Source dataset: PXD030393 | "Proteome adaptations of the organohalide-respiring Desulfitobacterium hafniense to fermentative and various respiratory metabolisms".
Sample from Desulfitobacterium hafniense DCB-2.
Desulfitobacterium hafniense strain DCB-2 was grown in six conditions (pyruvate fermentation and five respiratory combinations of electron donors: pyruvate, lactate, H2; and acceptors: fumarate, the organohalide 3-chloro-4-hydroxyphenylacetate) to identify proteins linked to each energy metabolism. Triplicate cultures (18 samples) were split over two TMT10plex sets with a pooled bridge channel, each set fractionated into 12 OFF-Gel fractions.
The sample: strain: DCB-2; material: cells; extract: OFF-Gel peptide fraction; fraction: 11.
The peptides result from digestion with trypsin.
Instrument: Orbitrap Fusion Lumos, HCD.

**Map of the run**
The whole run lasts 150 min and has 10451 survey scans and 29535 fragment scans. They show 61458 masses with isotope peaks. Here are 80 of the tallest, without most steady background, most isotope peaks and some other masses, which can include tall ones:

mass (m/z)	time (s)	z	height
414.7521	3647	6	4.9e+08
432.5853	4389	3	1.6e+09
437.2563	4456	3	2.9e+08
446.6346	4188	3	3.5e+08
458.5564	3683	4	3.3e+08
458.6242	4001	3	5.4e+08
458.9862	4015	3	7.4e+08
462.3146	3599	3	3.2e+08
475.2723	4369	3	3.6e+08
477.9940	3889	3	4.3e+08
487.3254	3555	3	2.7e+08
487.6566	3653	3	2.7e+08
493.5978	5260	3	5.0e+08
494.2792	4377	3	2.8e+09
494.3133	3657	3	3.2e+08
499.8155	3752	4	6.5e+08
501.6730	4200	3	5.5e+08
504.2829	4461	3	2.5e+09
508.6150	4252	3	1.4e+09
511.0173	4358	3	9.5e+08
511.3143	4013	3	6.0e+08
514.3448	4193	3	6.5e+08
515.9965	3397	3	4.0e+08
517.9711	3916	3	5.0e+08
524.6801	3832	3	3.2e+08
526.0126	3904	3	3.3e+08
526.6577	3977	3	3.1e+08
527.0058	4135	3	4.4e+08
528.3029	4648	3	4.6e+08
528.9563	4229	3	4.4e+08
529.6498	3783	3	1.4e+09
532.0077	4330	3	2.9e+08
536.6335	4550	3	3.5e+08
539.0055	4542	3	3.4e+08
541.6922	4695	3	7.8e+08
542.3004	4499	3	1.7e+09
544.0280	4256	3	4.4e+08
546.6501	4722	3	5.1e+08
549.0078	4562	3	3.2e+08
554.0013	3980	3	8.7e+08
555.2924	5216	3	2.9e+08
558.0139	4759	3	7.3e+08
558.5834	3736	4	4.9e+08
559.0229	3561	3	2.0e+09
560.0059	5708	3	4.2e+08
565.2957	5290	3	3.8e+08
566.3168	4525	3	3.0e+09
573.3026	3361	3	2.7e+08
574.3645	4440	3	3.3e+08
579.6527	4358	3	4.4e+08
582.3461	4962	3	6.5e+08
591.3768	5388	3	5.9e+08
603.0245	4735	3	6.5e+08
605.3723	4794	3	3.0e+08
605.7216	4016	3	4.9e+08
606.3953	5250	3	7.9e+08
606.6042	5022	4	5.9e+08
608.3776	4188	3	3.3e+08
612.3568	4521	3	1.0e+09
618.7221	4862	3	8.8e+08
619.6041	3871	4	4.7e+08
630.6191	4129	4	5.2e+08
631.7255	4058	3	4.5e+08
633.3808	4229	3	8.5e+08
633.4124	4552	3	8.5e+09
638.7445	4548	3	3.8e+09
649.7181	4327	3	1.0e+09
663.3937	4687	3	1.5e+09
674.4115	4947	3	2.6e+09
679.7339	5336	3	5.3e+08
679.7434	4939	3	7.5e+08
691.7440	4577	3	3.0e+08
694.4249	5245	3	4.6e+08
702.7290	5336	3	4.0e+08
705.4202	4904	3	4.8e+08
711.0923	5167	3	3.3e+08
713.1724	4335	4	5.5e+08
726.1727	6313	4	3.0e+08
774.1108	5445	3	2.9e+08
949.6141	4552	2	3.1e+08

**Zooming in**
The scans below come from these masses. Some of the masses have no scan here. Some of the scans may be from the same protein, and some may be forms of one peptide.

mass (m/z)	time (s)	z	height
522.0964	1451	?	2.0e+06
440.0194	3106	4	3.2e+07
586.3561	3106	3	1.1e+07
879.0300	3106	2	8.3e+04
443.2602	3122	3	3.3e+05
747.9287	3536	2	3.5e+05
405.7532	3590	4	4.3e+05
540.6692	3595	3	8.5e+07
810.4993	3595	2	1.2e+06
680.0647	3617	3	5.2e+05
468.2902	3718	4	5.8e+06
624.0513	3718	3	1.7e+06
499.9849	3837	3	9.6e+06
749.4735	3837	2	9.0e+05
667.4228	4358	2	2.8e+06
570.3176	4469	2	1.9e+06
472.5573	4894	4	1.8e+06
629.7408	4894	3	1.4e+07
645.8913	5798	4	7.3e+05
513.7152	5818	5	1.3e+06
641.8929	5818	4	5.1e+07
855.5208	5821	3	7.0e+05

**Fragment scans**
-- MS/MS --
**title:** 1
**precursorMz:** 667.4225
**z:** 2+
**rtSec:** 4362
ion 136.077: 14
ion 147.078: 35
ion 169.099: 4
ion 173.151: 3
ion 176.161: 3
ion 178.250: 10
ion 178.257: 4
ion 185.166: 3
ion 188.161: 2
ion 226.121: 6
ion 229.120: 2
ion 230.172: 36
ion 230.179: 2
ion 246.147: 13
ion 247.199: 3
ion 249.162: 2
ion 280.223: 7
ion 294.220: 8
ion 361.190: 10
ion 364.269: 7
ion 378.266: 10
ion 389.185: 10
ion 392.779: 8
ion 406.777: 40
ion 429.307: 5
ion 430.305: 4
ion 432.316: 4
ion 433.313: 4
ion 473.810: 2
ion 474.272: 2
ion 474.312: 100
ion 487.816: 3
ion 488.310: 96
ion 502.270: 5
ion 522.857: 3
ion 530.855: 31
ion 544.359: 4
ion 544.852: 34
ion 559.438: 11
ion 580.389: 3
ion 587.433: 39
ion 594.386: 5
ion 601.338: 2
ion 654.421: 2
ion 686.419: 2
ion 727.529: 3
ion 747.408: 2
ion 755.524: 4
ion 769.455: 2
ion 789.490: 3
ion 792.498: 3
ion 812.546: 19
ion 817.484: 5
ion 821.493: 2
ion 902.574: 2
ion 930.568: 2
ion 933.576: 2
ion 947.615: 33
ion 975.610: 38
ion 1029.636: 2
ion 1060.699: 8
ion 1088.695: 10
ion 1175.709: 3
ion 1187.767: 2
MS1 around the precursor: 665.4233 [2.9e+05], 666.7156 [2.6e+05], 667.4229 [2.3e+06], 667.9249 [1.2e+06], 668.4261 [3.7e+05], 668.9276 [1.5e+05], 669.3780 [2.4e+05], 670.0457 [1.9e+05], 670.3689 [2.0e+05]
Candidate: (tmt)-K(tmt)PAGYIVQ (prob. 80%)
Labelled peaks: b5^2 488.310; b4^2 406.777; b1 587.433; b5 975.610; tag ion 230.172; y1 147.078; b6^2 544.852; a5 947.615; b4 812.546; immonium Y 136.077; y2 246.147; a1 559.438; b6 1088.695; int(PAGY) 389.185; a6 1060.699; int(PAG) 226.121; int(PAGYI) 502.270; b7^2 594.386; b3 755.524; int(PA) 169.099; a3 727.529; y2-NH3 229.120; int(PAGYIV) 601.338; b7 1187.767; y7 747.408

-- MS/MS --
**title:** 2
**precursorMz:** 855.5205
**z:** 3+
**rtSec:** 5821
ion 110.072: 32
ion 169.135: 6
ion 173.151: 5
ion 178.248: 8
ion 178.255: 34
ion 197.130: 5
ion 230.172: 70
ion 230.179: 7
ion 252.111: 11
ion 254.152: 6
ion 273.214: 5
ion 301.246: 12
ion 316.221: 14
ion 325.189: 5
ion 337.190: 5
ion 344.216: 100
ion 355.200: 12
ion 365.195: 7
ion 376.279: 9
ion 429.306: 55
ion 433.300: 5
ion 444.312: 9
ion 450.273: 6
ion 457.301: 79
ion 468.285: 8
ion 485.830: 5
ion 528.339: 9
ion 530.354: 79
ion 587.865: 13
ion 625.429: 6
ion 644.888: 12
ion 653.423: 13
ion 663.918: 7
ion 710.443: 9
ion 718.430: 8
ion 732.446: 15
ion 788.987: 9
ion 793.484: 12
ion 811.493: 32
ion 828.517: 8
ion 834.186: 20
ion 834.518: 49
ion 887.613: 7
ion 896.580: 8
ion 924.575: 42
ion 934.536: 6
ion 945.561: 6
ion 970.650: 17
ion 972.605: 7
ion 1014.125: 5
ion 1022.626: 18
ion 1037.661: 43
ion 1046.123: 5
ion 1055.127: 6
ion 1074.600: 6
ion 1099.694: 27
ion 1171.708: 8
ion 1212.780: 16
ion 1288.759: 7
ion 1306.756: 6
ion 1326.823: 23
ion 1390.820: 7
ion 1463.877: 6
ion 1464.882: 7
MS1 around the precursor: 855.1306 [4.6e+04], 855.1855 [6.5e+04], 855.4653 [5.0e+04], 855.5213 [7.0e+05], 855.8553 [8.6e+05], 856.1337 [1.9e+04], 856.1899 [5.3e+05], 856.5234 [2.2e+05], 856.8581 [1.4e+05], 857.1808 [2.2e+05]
Candidate: (tmt)-NIPVGTLLHNIEM(ox)K(tmt)PGK(tmt) (prob. 99%)
Labelled peaks: b1 344.216; b2 457.301; y3 530.354; tag ion 230.172; a2 429.306; precursor-CH4SO^3 iso1 834.518; b8 1037.661; b7 924.575; immonium H 110.072; b6 811.493; y6-CH4SO 1099.694; y8-CH4SO 1326.823; precursor-CH4SO^3 834.186; y5-CH4SO 970.650; y7-CH4SO 1212.780; a1 316.221; b9^2 587.865; b4 653.423; int(PVGT) 355.200; b10^2 644.888; b6-H2O 793.484; int(HN) 252.111; b5 710.443; y1 376.279; y4^2 444.312; a7 896.580; int(PVGTL) 468.285; y4 887.613; b10 1288.759; int(LHN) 365.195; y9-CH4SO iso1 1464.882; y8 1390.820; int(PV-CO) 169.135; int(PVG) 254.152; y9-CH4SO 1463.877; a4 625.429; int(PV) 197.130; y15-NH3^2 1046.123; y2 433.300

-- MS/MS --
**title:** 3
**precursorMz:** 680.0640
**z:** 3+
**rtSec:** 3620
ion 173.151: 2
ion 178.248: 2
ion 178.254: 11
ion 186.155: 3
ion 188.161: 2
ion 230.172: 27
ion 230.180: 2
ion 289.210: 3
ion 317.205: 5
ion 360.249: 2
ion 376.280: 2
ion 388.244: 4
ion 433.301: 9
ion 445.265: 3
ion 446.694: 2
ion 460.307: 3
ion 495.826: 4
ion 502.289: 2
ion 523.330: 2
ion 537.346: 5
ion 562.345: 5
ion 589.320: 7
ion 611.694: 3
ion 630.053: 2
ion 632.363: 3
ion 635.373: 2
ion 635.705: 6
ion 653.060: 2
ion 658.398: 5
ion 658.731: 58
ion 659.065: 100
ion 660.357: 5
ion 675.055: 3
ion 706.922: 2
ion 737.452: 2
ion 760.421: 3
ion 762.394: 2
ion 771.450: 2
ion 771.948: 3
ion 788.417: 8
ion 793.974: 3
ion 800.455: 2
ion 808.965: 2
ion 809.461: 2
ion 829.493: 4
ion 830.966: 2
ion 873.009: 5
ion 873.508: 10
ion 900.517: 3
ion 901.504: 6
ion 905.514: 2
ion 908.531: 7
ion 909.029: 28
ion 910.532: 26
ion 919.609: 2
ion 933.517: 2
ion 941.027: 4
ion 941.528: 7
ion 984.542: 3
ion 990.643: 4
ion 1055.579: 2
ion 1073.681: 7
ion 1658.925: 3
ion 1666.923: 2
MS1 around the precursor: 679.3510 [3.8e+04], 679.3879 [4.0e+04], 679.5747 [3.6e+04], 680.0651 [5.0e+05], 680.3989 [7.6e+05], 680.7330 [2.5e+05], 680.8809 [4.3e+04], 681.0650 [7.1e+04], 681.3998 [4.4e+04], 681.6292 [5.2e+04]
Candidate: (tmt)-SAGGSAQLM(ox)AK(tmt)EGK(tmt) (prob. 99%)
Labelled peaks: precursor-CH4SO^3 iso1 659.065; precursor-CH4SO^3 658.731; tag ion 230.172; a8 873.508; y2 433.301; b7 788.417; y6-CH4SO 1073.681; b5 589.320; b8 901.504; b6 660.357; b1 317.205; y3 562.345; b2 388.244; y5^2 495.826; y5 990.643; b9-CH4SO 984.542; b3 445.265; a1 289.210; a7 760.421; y4^2 460.307; a6 632.363; b4 502.289; y1 376.280; a2 360.249; y4 919.609; b10-CH4SO 1055.579

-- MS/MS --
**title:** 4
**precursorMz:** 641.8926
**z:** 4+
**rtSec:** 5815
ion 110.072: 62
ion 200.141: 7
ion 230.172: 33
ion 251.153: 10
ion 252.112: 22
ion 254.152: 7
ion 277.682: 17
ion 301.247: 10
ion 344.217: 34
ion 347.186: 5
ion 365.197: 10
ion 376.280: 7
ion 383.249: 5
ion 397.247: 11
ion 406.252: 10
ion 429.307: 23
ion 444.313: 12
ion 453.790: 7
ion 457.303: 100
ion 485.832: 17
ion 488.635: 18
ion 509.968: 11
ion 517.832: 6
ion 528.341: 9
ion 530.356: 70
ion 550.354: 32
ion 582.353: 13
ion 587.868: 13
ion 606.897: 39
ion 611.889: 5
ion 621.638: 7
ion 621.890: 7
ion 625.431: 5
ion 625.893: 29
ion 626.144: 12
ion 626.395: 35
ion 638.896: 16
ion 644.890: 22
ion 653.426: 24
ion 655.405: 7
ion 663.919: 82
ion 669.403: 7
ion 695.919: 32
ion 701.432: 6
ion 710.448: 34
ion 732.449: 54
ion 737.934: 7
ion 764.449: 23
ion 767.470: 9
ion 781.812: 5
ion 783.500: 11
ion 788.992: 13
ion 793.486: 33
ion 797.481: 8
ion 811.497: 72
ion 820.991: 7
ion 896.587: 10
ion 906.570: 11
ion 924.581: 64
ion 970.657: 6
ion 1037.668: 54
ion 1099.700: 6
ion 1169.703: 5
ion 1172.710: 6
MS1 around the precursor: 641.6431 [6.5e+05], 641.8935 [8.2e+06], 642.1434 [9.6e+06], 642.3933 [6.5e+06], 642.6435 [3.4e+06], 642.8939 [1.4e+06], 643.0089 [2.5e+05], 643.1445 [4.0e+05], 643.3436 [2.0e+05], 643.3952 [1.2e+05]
The same neutral mass as scan 2, in a different charge state and at about the same time. The peaks in common include scan 2's b6, b7, b8, b9^2, b10^2, y1, y3 and y4^2.
Candidate: (tmt)-NIPVGTLLHNIEM(ox)K(tmt)PGK(tmt) (prob. 99%)
Labelled peaks: b2 457.303; y8-CH4SO^2 663.919; b6 811.497; y3 530.356; b7 924.581; immonium H 110.072; y9-CH4SO^2 732.449; b8 1037.668; y7-CH4SO^2 606.897; precursor-CH4SO^4 iso2 626.395; b1 344.217; b5 710.448; b6-H2O 793.486; tag ion 230.172; y6-CH4SO^2 550.354; y8^2 695.919; precursor-CH4SO^4 625.893; b4 653.426; a2 429.307; y9^2 764.449; b10^2 644.890; int(HN) 252.112; y5-CH4SO^2 485.832; y7^2 638.896; y10-CH4SO^2 788.992; b9^2 587.868; y6^2 582.353; precursor-CH4SO^4 iso1 626.144; y4^2 444.313; y9^3 509.968; b7-H2O 906.570; a6 783.500; int(LH) 251.153; a7 896.587; int(LHN) 365.197; y1 376.280; y10^2 820.991; int(PVG) 254.152; y5-CH4SO 970.657; y6-CH4SO 1099.700; b11^2 701.432; y5^2 517.832; a4 625.431

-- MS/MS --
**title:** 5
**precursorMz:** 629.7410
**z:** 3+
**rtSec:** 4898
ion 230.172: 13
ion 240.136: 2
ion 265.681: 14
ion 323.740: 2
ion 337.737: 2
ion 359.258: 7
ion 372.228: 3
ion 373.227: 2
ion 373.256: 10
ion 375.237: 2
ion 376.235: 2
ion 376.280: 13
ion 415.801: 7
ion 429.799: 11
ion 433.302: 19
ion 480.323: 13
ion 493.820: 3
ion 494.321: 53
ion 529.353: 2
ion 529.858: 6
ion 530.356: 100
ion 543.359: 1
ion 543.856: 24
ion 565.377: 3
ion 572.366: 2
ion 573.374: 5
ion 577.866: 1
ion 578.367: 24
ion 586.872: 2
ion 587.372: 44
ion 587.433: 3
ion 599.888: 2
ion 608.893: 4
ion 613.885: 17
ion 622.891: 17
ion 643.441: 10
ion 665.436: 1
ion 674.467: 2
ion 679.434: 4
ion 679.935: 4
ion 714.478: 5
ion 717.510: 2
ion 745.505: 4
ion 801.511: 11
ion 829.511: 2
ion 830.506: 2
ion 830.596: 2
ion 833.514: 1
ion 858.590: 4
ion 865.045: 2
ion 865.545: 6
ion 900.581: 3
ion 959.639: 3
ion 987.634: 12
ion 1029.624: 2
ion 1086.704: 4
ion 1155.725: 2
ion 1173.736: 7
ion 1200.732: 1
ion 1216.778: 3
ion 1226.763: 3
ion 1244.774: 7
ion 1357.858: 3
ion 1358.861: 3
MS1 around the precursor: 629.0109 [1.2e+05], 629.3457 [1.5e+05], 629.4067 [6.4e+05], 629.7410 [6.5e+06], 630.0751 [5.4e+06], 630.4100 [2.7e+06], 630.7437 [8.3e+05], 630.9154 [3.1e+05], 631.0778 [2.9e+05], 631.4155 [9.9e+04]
Candidate: (tmt)-K(tmt)SALEVSALPGK(tmt) (prob. 99%)
Labelled peaks: y3 530.356; b5^2 494.321; b7^2 587.372; b7-H2O^2 578.367; b6^2 543.856; y2 433.302; b8^2 622.891; b8-H2O^2 613.885; y3^2 265.681; tag ion 230.172; y1 376.280; b5 987.634; b4^2 429.799; y6 801.511; b3^2 373.256; y4 643.441; b7 1173.736; b8 1244.774; y5 714.478; b4 858.590; b9^2 iso1 679.935; b3 745.505; b9^2 679.434; b6 1086.704; b1 587.433; y7 900.581; b9 iso1 1358.861; b9 1357.858; a5 959.639; b8-H2O 1226.763; a8 1216.778; b2^2 337.737; b7-H2O 1155.725; b2 674.467; a4 830.596; y8 1029.624; a3 717.510

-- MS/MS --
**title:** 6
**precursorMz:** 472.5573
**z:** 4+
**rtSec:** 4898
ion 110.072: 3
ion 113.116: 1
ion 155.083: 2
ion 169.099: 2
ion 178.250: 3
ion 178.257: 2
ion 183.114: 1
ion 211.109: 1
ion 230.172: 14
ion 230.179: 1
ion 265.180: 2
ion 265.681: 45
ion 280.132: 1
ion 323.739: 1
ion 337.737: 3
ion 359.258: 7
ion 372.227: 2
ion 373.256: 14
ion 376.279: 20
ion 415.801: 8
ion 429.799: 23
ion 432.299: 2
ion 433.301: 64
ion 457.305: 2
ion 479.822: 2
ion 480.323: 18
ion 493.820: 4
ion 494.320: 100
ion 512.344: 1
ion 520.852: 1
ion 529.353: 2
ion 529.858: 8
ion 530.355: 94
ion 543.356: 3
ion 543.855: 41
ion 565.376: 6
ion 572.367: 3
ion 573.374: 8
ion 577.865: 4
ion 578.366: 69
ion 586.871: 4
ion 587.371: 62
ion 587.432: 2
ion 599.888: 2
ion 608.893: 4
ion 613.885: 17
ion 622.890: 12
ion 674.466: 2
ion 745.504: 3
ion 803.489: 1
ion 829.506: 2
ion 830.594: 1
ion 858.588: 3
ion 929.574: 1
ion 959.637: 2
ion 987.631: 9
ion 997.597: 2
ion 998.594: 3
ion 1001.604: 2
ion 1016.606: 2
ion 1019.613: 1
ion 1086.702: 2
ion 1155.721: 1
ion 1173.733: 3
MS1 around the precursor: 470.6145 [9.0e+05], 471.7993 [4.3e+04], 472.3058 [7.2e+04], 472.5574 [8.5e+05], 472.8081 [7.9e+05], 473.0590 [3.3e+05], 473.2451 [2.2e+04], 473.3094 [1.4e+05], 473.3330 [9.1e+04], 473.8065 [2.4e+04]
The same neutral mass as scan 5, in a different charge state and at about the same time. The peaks in common include scan 5's b6^2, b7, b7^2, b8^2, y1, y2, y3 and y3^2.
Candidate: (tmt)-K(tmt)SALEVSALPGK(tmt) (prob. 99%)
Labelled peaks: b5^2 494.320; y3 530.355; b7-H2O^2 578.366; y2 433.301; b7^2 587.371; y3^2 265.681; b6^2 543.855; b4^2 429.799; y1 376.279; b8-H2O^2 613.885; tag ion 230.172; b3^2 373.256; b8^2 622.890; b5 987.631; b3 745.504; b2^2 337.737; b4 858.588; b7 1173.733; a5 959.637; b6 1086.702; b2 674.466; int(PG) 155.083; b1 587.432; b7-H2O 1155.721; y3-H2O 512.344; a4 830.594

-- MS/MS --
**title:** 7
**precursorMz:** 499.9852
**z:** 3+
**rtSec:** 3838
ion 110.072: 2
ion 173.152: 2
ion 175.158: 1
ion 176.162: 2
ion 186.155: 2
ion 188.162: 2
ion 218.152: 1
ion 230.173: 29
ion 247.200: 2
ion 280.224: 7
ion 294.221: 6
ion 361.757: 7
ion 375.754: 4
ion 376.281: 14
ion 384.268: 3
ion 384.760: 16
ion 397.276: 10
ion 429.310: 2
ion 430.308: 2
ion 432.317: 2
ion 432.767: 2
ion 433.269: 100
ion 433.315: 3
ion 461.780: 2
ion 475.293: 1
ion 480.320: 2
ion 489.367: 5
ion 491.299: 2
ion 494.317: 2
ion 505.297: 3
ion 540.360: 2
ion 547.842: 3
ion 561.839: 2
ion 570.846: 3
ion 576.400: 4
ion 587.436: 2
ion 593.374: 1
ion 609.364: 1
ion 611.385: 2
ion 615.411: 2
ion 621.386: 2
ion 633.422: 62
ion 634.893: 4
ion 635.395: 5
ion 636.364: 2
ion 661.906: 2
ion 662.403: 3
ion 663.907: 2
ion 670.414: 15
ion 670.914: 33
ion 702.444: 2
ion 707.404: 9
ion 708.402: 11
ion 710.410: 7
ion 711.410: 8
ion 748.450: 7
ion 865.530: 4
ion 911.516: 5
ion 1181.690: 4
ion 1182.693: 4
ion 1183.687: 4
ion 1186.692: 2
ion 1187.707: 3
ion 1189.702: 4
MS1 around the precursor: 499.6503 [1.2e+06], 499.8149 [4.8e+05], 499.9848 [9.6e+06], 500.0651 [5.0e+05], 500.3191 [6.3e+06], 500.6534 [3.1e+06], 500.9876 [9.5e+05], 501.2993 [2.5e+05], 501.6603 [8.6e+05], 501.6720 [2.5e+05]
Candidate: (tmt)-K(tmt)YN(deam)GSLK(tmt) (prob. 99%)
Labelled peaks: b3^2 433.269; y4 633.422; tag ion 230.173; y1 376.281; y5 748.450; b1^2 294.221; y6 911.516; y2 489.367; b2^2 375.754; b3 865.530; y3 576.400; b5^2 505.297; b1 587.436; y4-H2O 615.411; b4^2 461.780; b6^2 561.839

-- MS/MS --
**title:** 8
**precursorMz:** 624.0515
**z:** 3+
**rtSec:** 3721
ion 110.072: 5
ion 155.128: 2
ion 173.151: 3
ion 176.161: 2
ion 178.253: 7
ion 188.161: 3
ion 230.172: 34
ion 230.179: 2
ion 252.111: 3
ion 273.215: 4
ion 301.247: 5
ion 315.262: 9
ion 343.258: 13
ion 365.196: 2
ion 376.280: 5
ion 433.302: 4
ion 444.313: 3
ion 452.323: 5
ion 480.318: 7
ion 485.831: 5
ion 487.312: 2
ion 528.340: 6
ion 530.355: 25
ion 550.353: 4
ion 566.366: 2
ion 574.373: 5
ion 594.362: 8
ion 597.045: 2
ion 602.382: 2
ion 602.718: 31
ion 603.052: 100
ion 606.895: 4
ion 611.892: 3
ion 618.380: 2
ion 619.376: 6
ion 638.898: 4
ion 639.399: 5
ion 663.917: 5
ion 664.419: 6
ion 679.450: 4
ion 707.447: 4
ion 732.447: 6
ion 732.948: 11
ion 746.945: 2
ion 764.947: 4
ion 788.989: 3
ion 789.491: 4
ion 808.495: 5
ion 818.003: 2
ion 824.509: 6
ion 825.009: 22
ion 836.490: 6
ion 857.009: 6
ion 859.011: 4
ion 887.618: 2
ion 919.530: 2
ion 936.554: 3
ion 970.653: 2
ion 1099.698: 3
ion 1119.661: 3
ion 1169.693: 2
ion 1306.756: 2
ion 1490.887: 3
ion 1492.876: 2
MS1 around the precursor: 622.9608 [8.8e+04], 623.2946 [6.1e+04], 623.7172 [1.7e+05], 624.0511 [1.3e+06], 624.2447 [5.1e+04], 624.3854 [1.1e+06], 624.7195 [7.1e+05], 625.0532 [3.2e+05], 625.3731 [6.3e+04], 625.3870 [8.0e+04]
Compared with scan 2, this peptide measures about 694.41 Da lighter. The peaks in common include that scan's y1, y2, y3, y4 and y4^2. Shifted by that mass: scan 2's b8 to 343.258 (b1 here), b10 to 594.362 (b3 here).
Candidate: (tmt)-LHNIEM(ox)K(tmt)PGK(tmt) (prob. 99%)
Labelled peaks: tag ion 230.172; precursor-CH4SO^3 602.718; y3 530.355; b1 343.258; a1 315.262; b3 594.362; b2 480.318; b5 836.490; y7^2 iso1 639.399; immonium H 110.072; y1 376.280; a2 452.323; a5 808.495; y7^2 638.898; b4 707.447; y7-CH4SO^2 606.895; y2 433.302; a4 679.450; y6-CH4SO 1099.698; y4^2 444.313; b6-CH4SO 919.530; y5-CH4SO 970.653; a3 566.366; int(HNI) 365.196; y4 887.618; precursor-NH3^3 618.380

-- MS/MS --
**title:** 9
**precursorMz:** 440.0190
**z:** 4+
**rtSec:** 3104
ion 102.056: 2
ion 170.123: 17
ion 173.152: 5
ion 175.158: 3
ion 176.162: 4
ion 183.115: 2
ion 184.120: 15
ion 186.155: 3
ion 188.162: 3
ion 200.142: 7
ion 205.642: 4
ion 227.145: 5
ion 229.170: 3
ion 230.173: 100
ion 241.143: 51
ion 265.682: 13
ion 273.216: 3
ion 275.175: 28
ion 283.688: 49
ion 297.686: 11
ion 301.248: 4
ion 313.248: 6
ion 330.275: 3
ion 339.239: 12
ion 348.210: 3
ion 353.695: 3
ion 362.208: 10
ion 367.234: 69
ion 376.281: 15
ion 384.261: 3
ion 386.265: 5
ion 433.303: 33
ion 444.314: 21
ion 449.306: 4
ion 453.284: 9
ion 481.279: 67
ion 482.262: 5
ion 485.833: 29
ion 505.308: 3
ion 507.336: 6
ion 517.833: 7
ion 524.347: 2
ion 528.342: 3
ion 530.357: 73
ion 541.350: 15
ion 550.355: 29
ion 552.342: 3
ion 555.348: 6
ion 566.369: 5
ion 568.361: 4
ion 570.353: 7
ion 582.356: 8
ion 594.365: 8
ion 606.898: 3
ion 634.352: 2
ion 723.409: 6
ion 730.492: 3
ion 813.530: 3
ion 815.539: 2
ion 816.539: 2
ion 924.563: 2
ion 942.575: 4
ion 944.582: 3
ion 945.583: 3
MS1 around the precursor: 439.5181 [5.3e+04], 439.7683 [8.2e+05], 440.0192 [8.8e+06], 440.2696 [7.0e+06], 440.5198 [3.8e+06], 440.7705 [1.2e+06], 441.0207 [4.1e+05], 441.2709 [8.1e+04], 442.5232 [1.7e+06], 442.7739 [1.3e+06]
Relative to scan 8, the neutral mass is about 113.09 Da lighter. Recurring here: scan 8's y1, y2, y3 and y4^2. Moved by the same mass, divided by the ion's charge: that scan's b2 to 367.234 (b1 here), b3 to 481.279 (b2 here), b4 to 594.365 (b3 here), b5 to 723.409 (b4 here), y7^2 to 582.356 (y6^2 here).
Candidate: (tmt)-HNIEM(ox)K(tmt)PGK(tmt) (prob. 99%)
Labelled peaks: tag ion 230.173; y3 530.357; b1 367.234; b2 481.279; b2^2 241.143; y2 433.303; y5-CH4SO^2 485.833; y6-CH4SO^2 550.355; y4^2 444.314; y1 376.281; b1^2 184.120; y3^2 265.682; a1 339.239; b3^2 297.686; b4^2 362.208; a2 453.284; y6^2 582.356; b3 594.365; y5^2 517.833; b4 723.409; a3 566.369; int(M(ox)K(tmt)) 505.308; b4-NH3^2 353.695; immonium E 102.056; int(EM(ox)K(tmt)) 634.352

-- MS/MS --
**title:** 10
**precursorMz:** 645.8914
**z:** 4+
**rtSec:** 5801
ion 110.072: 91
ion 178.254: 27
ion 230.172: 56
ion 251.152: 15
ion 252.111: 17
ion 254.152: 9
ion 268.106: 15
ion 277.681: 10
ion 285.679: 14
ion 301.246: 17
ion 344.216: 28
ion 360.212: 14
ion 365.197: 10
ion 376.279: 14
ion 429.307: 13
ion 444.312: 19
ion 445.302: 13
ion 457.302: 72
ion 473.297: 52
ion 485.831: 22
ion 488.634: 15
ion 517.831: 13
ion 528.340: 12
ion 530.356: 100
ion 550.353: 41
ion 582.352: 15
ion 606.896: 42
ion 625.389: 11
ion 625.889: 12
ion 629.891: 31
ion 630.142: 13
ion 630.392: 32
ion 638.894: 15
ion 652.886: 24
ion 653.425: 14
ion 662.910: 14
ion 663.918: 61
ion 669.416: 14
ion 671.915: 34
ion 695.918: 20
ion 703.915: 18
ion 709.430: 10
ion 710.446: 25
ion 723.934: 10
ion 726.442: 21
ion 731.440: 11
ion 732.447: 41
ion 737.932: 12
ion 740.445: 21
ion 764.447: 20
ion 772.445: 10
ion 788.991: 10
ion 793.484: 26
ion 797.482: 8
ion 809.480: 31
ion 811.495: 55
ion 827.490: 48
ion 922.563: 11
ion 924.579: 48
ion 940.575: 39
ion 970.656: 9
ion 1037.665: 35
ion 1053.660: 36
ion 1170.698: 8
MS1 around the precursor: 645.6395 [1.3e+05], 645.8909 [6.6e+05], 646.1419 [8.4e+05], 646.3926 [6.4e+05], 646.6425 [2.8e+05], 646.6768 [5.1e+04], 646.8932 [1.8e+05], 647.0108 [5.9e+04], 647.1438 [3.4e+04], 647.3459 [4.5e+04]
Compared with scan 4, the neutral mass is about 16.00 Da heavier. Shared peaks include that scan's y1, y3, y4^2, y5^2, y6^2, y7^2, y8^2 and y9^2. Shifted by that mass: that scan's b4 to 669.416, b5 to 726.442, b6 to 827.490, b7 to 940.575, b8 to 1053.660.
Candidate: (tmt)-NIP(ox)VGTLLHNIEM(ox)K(tmt)PGK(tmt) (prob. 50%) or (tmt)-NIPVGTLLH(ox)NIEM(ox)K(tmt)PGK(tmt) (prob. 15%)
Positional isomers that this scan does not fully resolve.
Labelled peaks for the leading candidate: y3 530.356; immonium H 110.072; b2 457.302; y8-CH4SO^2 663.918; tag ion 230.172; b6 827.490; y7-CH4SO^2 606.896; y6-CH4SO^2 550.353; y9-CH4SO^2 732.447; b7 940.575; b8 1053.660; y7-H2O^2 iso1 630.392; y7-H2O^2 629.891; b6-H2O 809.480; b1 344.216; b10^2 652.886; y5-CH4SO^2 485.831; b5 726.442; y8^2 695.918; y9^2 764.447; y4^2 444.312; int(HN) 252.111; y6^2 582.352; int(LH) 251.152; y7^2 638.894; y1 376.279; b4 669.416; a2 429.307; y5^2 517.831; b7-H2O 922.563; b11^2 709.430; int(LHN) 365.197; y5-CH4SO 970.656

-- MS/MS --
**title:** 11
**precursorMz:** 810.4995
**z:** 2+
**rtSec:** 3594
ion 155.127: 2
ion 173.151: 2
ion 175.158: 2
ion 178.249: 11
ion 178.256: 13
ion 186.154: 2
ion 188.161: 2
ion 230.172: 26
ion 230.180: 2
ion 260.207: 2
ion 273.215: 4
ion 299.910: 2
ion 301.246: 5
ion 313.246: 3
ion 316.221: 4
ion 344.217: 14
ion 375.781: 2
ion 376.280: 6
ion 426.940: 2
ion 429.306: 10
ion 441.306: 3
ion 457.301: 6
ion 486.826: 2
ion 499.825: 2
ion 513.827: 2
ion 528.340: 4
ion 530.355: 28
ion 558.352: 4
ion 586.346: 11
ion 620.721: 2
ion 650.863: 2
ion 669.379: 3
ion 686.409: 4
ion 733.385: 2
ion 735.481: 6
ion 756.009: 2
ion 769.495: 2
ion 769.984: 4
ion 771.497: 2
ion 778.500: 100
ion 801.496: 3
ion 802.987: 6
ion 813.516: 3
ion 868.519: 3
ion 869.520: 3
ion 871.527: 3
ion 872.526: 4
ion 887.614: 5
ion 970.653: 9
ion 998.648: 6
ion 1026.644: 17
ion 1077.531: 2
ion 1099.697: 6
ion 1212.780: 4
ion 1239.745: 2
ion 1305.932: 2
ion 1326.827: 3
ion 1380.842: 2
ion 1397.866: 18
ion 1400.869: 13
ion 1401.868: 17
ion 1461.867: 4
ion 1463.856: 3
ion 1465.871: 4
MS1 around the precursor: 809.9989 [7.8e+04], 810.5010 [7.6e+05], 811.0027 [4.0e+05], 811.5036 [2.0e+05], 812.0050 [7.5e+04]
Relative to scan 9, this peptide measures about 137.06 Da lighter. Recurring here: scan 9's y1 and y3. Moved by the same mass: scan 9's b2 to 344.217 (b1 here), b3 to 457.301 (b2 here), b4 to 586.346 (b3 here).
Candidate: (tmt)-NIEM(ox)K(tmt)PGK(tmt) (prob. 99%)
Labelled peaks: precursor-CH4SO^2 778.500; y3 530.355; tag ion 230.172; b5-CH4SO 1026.644; b1 344.217; b3 586.346; a2 429.306; y5-CH4SO 970.653; y6-CH4SO 1099.697; b2 457.301; y1 376.280; y4 887.614; y7-CH4SO 1212.780; a3 558.352; a1 316.221; precursor-H2O^2 801.496; b4-CH4SO 669.379; b4 733.385

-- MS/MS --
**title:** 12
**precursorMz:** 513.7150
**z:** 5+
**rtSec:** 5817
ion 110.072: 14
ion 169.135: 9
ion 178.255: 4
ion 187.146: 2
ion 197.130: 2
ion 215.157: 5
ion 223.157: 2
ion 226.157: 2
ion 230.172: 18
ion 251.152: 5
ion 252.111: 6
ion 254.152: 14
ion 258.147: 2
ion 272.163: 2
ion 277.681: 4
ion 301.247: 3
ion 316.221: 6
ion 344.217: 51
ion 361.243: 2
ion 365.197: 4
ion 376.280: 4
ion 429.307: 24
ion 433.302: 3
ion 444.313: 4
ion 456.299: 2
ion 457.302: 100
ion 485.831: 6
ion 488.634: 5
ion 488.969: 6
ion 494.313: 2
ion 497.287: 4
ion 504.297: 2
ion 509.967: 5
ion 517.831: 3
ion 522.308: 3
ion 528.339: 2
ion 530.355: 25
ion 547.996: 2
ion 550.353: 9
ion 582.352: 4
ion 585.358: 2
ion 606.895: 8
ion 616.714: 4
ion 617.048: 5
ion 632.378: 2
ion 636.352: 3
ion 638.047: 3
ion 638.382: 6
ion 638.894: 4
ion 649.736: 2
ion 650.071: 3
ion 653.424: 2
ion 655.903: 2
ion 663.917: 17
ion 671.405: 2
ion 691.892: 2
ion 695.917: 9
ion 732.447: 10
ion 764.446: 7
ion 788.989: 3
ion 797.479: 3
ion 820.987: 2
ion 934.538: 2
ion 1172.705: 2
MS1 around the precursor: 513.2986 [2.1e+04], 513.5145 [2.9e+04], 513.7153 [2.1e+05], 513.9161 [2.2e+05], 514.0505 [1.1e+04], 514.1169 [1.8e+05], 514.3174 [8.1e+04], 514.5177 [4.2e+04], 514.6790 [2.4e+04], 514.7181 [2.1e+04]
Same neutral mass as scan 2, in a different charge state and at about the same time. Recurring here: that scan's b1, b2, b4, y1, y2, y3 and y4^2.
Candidate: (tmt)-NIPVGTLLHNIEM(ox)K(tmt)PGK(tmt) (prob. 99%)
Labelled peaks: b2 457.302; b1 344.217; y3 530.355; a2 429.307; tag ion 230.172; y8-CH4SO^2 663.917; int(PVG) 254.152; immonium H 110.072; y9-CH4SO^2 732.447; y6-CH4SO^2 550.353; int(PV-CO) 169.135; y8^2 695.917; y7-CH4SO^2 606.895; y9^2 764.446; int(HN) 252.111; y13^3 iso1 638.382; a1 316.221; y5-CH4SO^2 485.831; int(LH) 251.152; y9^3 509.967; y6^2 582.352; y1 376.280; y7^2 638.894; int(LHN) 365.197; y4^2 444.313; y2 433.302; y10-CH4SO^2 788.989; y13^3 638.047; y5^2 517.831; int(GTL) 272.163; int(PV) 197.130; y10^2 820.987; int(VGT) 258.147; b4 653.424; y11^3 585.358; int(LH-CO) 223.157

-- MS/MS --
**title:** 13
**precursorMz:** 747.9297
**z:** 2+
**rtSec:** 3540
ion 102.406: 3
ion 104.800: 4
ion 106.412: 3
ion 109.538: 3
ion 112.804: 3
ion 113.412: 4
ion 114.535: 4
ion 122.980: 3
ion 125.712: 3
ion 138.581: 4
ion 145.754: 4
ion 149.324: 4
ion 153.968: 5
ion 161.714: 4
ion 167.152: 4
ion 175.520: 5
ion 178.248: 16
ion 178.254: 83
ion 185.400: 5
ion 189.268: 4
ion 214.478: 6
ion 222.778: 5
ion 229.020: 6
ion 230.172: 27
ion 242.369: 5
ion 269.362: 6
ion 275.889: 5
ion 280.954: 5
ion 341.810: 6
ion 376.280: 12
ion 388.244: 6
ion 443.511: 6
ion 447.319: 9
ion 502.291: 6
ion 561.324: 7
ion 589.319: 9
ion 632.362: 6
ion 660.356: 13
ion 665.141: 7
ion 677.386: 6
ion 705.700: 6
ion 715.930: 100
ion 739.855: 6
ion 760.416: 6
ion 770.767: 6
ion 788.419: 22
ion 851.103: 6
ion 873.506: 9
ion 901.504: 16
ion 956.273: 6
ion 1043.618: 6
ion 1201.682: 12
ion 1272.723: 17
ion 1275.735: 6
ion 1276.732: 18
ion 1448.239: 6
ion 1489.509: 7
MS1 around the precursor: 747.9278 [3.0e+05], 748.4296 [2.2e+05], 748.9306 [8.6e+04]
Against scan 3, the neutral mass is about 543.33 Da lighter. The peaks in common include that scan's b2, b4, b5, b6, b7, b8 and y1. Shifted by that mass: scan 3's y5 to 447.319 (y2 here).
Candidate: (tmt)-SAGGSAQLM(ox)AK(tmt) (prob. 99%)
Labelled peaks: precursor-CH4SO^2 715.930; tag ion 230.172; b7 788.419; b8 901.504; b6 660.356; y1 376.280; a8 873.506; y2 447.319; b5 589.319; a5 561.324; b4 502.291; y9-CH4SO 1043.618; b2 388.244; a6 632.362

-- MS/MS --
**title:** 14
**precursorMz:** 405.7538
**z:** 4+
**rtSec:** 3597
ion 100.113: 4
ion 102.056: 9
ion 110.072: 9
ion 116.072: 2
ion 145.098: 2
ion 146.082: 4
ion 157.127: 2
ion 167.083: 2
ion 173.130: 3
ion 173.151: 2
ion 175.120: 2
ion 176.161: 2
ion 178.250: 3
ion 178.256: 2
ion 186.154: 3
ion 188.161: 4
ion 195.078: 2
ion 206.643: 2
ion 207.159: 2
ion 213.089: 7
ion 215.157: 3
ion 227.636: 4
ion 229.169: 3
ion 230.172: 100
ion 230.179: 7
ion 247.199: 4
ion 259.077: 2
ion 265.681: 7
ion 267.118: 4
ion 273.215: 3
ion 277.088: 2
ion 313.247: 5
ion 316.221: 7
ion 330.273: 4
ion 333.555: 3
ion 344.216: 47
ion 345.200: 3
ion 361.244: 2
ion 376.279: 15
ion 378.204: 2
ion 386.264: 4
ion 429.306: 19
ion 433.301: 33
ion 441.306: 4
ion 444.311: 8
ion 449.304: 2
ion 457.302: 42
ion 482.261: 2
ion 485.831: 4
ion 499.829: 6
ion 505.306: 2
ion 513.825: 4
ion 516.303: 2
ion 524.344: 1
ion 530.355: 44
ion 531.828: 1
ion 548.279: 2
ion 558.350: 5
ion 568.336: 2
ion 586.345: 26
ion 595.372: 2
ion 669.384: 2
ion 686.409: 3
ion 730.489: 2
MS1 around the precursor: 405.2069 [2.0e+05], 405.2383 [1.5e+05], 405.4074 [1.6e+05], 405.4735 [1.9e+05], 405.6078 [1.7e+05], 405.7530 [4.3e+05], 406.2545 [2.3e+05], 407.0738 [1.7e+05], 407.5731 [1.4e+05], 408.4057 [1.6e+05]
Same neutral mass as scan 11, at another charge and at about the same time. The peaks in common include that scan's b1, b2, b3, y1 and y3.
Candidate: (tmt)-NIEM(ox)K(tmt)PGK(tmt) (prob. 99%)
Labelled peaks: tag ion 230.172; b1 344.216; y3 530.355; b2 457.302; y2 433.301; b3 586.345; a2 429.306; y1 376.279; immonium E 102.056; y4^2 444.311; y3^2 265.681; a1 316.221; a3 558.350; int(EM(ox)-H2O) 259.077; b4-CH4SO 669.384; int(M(ox)K(tmt)) 505.306; int(EM(ox)) 277.088; b3-H2O 568.336

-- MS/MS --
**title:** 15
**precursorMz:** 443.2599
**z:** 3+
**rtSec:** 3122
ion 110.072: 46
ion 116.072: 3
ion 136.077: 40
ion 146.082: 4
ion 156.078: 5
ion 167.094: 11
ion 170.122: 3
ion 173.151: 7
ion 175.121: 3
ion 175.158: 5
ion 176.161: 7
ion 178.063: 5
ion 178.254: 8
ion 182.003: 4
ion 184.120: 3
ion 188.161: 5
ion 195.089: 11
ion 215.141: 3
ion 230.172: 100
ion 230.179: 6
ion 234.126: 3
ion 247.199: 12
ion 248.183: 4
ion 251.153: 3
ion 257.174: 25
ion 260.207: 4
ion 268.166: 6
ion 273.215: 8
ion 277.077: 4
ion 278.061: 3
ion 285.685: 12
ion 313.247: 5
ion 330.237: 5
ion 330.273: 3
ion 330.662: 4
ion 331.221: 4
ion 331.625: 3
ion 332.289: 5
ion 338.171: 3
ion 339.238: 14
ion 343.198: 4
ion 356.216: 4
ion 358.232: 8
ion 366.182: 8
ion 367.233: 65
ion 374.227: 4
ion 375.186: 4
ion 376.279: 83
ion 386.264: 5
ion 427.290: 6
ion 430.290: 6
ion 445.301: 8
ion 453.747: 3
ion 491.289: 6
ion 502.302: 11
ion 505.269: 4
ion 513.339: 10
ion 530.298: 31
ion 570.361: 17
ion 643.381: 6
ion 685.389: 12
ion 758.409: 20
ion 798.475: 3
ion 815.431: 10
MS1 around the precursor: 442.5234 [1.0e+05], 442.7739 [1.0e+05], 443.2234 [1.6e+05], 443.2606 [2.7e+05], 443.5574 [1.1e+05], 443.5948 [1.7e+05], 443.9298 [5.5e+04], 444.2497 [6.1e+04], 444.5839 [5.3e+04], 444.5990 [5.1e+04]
Candidate: (tmt)-HYLDGHK(tmt) (prob. 99%)
Labelled peaks: tag ion 230.172; y1 376.279; b1 367.233; immonium H 110.072; immonium Y 136.077; b2 530.298; y2^2 257.174; b4 758.409; y3 570.361; a1 339.238; y4 685.389; y3^2 285.685; int(GH-CO) 167.094; a2 502.302; int(GH) 195.089; b5 815.431; y2 513.339; b3 643.381; y4^2 343.198; b1^2 184.120; y5 798.475

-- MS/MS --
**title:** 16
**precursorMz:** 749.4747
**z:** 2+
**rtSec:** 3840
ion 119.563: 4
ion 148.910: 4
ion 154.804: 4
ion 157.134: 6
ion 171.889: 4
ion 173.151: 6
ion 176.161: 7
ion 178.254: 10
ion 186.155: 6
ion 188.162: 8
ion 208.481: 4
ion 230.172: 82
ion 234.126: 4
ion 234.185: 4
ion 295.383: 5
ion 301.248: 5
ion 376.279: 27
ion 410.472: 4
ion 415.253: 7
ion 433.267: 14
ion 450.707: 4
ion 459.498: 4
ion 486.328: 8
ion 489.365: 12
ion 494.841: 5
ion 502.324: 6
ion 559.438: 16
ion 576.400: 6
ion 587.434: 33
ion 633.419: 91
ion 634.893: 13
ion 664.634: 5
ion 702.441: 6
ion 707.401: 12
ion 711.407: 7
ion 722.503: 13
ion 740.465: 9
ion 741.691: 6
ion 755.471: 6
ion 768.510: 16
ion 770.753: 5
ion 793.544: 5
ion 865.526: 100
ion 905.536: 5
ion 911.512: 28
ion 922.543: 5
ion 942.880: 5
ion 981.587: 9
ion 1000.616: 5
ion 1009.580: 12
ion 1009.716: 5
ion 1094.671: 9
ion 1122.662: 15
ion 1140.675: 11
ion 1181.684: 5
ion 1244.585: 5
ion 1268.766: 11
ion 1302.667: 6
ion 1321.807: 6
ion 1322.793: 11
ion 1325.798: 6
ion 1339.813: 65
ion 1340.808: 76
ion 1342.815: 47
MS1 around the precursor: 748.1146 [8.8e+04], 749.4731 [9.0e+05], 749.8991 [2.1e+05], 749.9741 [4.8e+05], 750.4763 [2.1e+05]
Same neutral mass as scan 7, at another charge and at about the same time. Recurring here: that scan's b1, b3, y1, y2, y3, y4 and y6.
Candidate: (tmt)-K(tmt)YN(deam)GSLK(tmt) (prob. 98%)
Labelled peaks: b3 865.526; y4 633.419; tag ion 230.172; b1 587.434; y6 911.512; y1 376.279; a1 559.438; b6 1122.662; a2 722.503; b5 1009.580; y2 489.365; precursor-H2O^2 740.465; a5 981.587; a6 1094.671; y3 576.400; b4 922.543

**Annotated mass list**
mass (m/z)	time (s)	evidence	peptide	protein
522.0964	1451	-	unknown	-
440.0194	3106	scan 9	(tmt)-HNIEM(ox)K(tmt)PGK(tmt)	rplB
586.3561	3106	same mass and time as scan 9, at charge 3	(tmt)-HNIEM(ox)K(tmt)PGK(tmt)	rplB
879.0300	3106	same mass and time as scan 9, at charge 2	(tmt)-HNIEM(ox)K(tmt)PGK(tmt)	rplB
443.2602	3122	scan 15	(tmt)-HYLDGHK(tmt)	rplB
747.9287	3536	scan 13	(tmt)-SAGGSAQLM(ox)AK(tmt)	rplB
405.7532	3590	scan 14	(tmt)-NIEM(ox)K(tmt)PGK(tmt)	rplB
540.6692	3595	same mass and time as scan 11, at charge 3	(tmt)-NIEM(ox)K(tmt)PGK(tmt)	rplB
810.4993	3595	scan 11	(tmt)-NIEM(ox)K(tmt)PGK(tmt)	rplB
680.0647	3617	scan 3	(tmt)-SAGGSAQLM(ox)AK(tmt)EGK(tmt)	rplB
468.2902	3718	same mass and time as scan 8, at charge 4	(tmt)-LHNIEM(ox)K(tmt)PGK(tmt)	rplB
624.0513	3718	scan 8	(tmt)-LHNIEM(ox)K(tmt)PGK(tmt)	rplB
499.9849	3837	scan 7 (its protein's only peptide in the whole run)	(tmt)-K(tmt)YN(deam)GSLK(tmt)	D-lactate dehydrogenase (cytochrome) (B8G1J4) (rests on one peptide)
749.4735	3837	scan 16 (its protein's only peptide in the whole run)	(tmt)-K(tmt)YN(deam)GSLK(tmt)	D-lactate dehydrogenase (cytochrome) (B8G1J4) (rests on one peptide)
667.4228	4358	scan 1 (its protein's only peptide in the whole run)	(tmt)-K(tmt)PAGYIVQ (uncertain)	Smf/DprA SLOG domain-containing protein (B8FVV3), if the peptide is right (rests on one peptide)
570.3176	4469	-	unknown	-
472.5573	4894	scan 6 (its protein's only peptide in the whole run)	(tmt)-K(tmt)SALEVSALPGK(tmt)	gyrB (rests on one peptide)
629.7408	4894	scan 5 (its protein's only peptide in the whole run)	(tmt)-K(tmt)SALEVSALPGK(tmt)	gyrB (rests on one peptide)
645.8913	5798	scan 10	(tmt)-NIP(ox)VGTLLHNIEM(ox)K(tmt)PGK(tmt) (uncertain)	rplB, if the peptide is right
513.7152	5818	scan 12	(tmt)-NIPVGTLLHNIEM(ox)K(tmt)PGK(tmt)	rplB
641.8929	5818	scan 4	(tmt)-NIPVGTLLHNIEM(ox)K(tmt)PGK(tmt)	rplB
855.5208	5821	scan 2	(tmt)-NIPVGTLLHNIEM(ox)K(tmt)PGK(tmt)	rplB

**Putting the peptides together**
- Scans 2, 3, 4, 8, 9, 11, 12, 13, 14 and 15: 7 peptides of Large ribosomal subunit protein uL2 (rplB, B8G1W9). These scans cover residues 95-101, 134-150 and 157-170 of its 276 residues. Scan 10 may belong here too.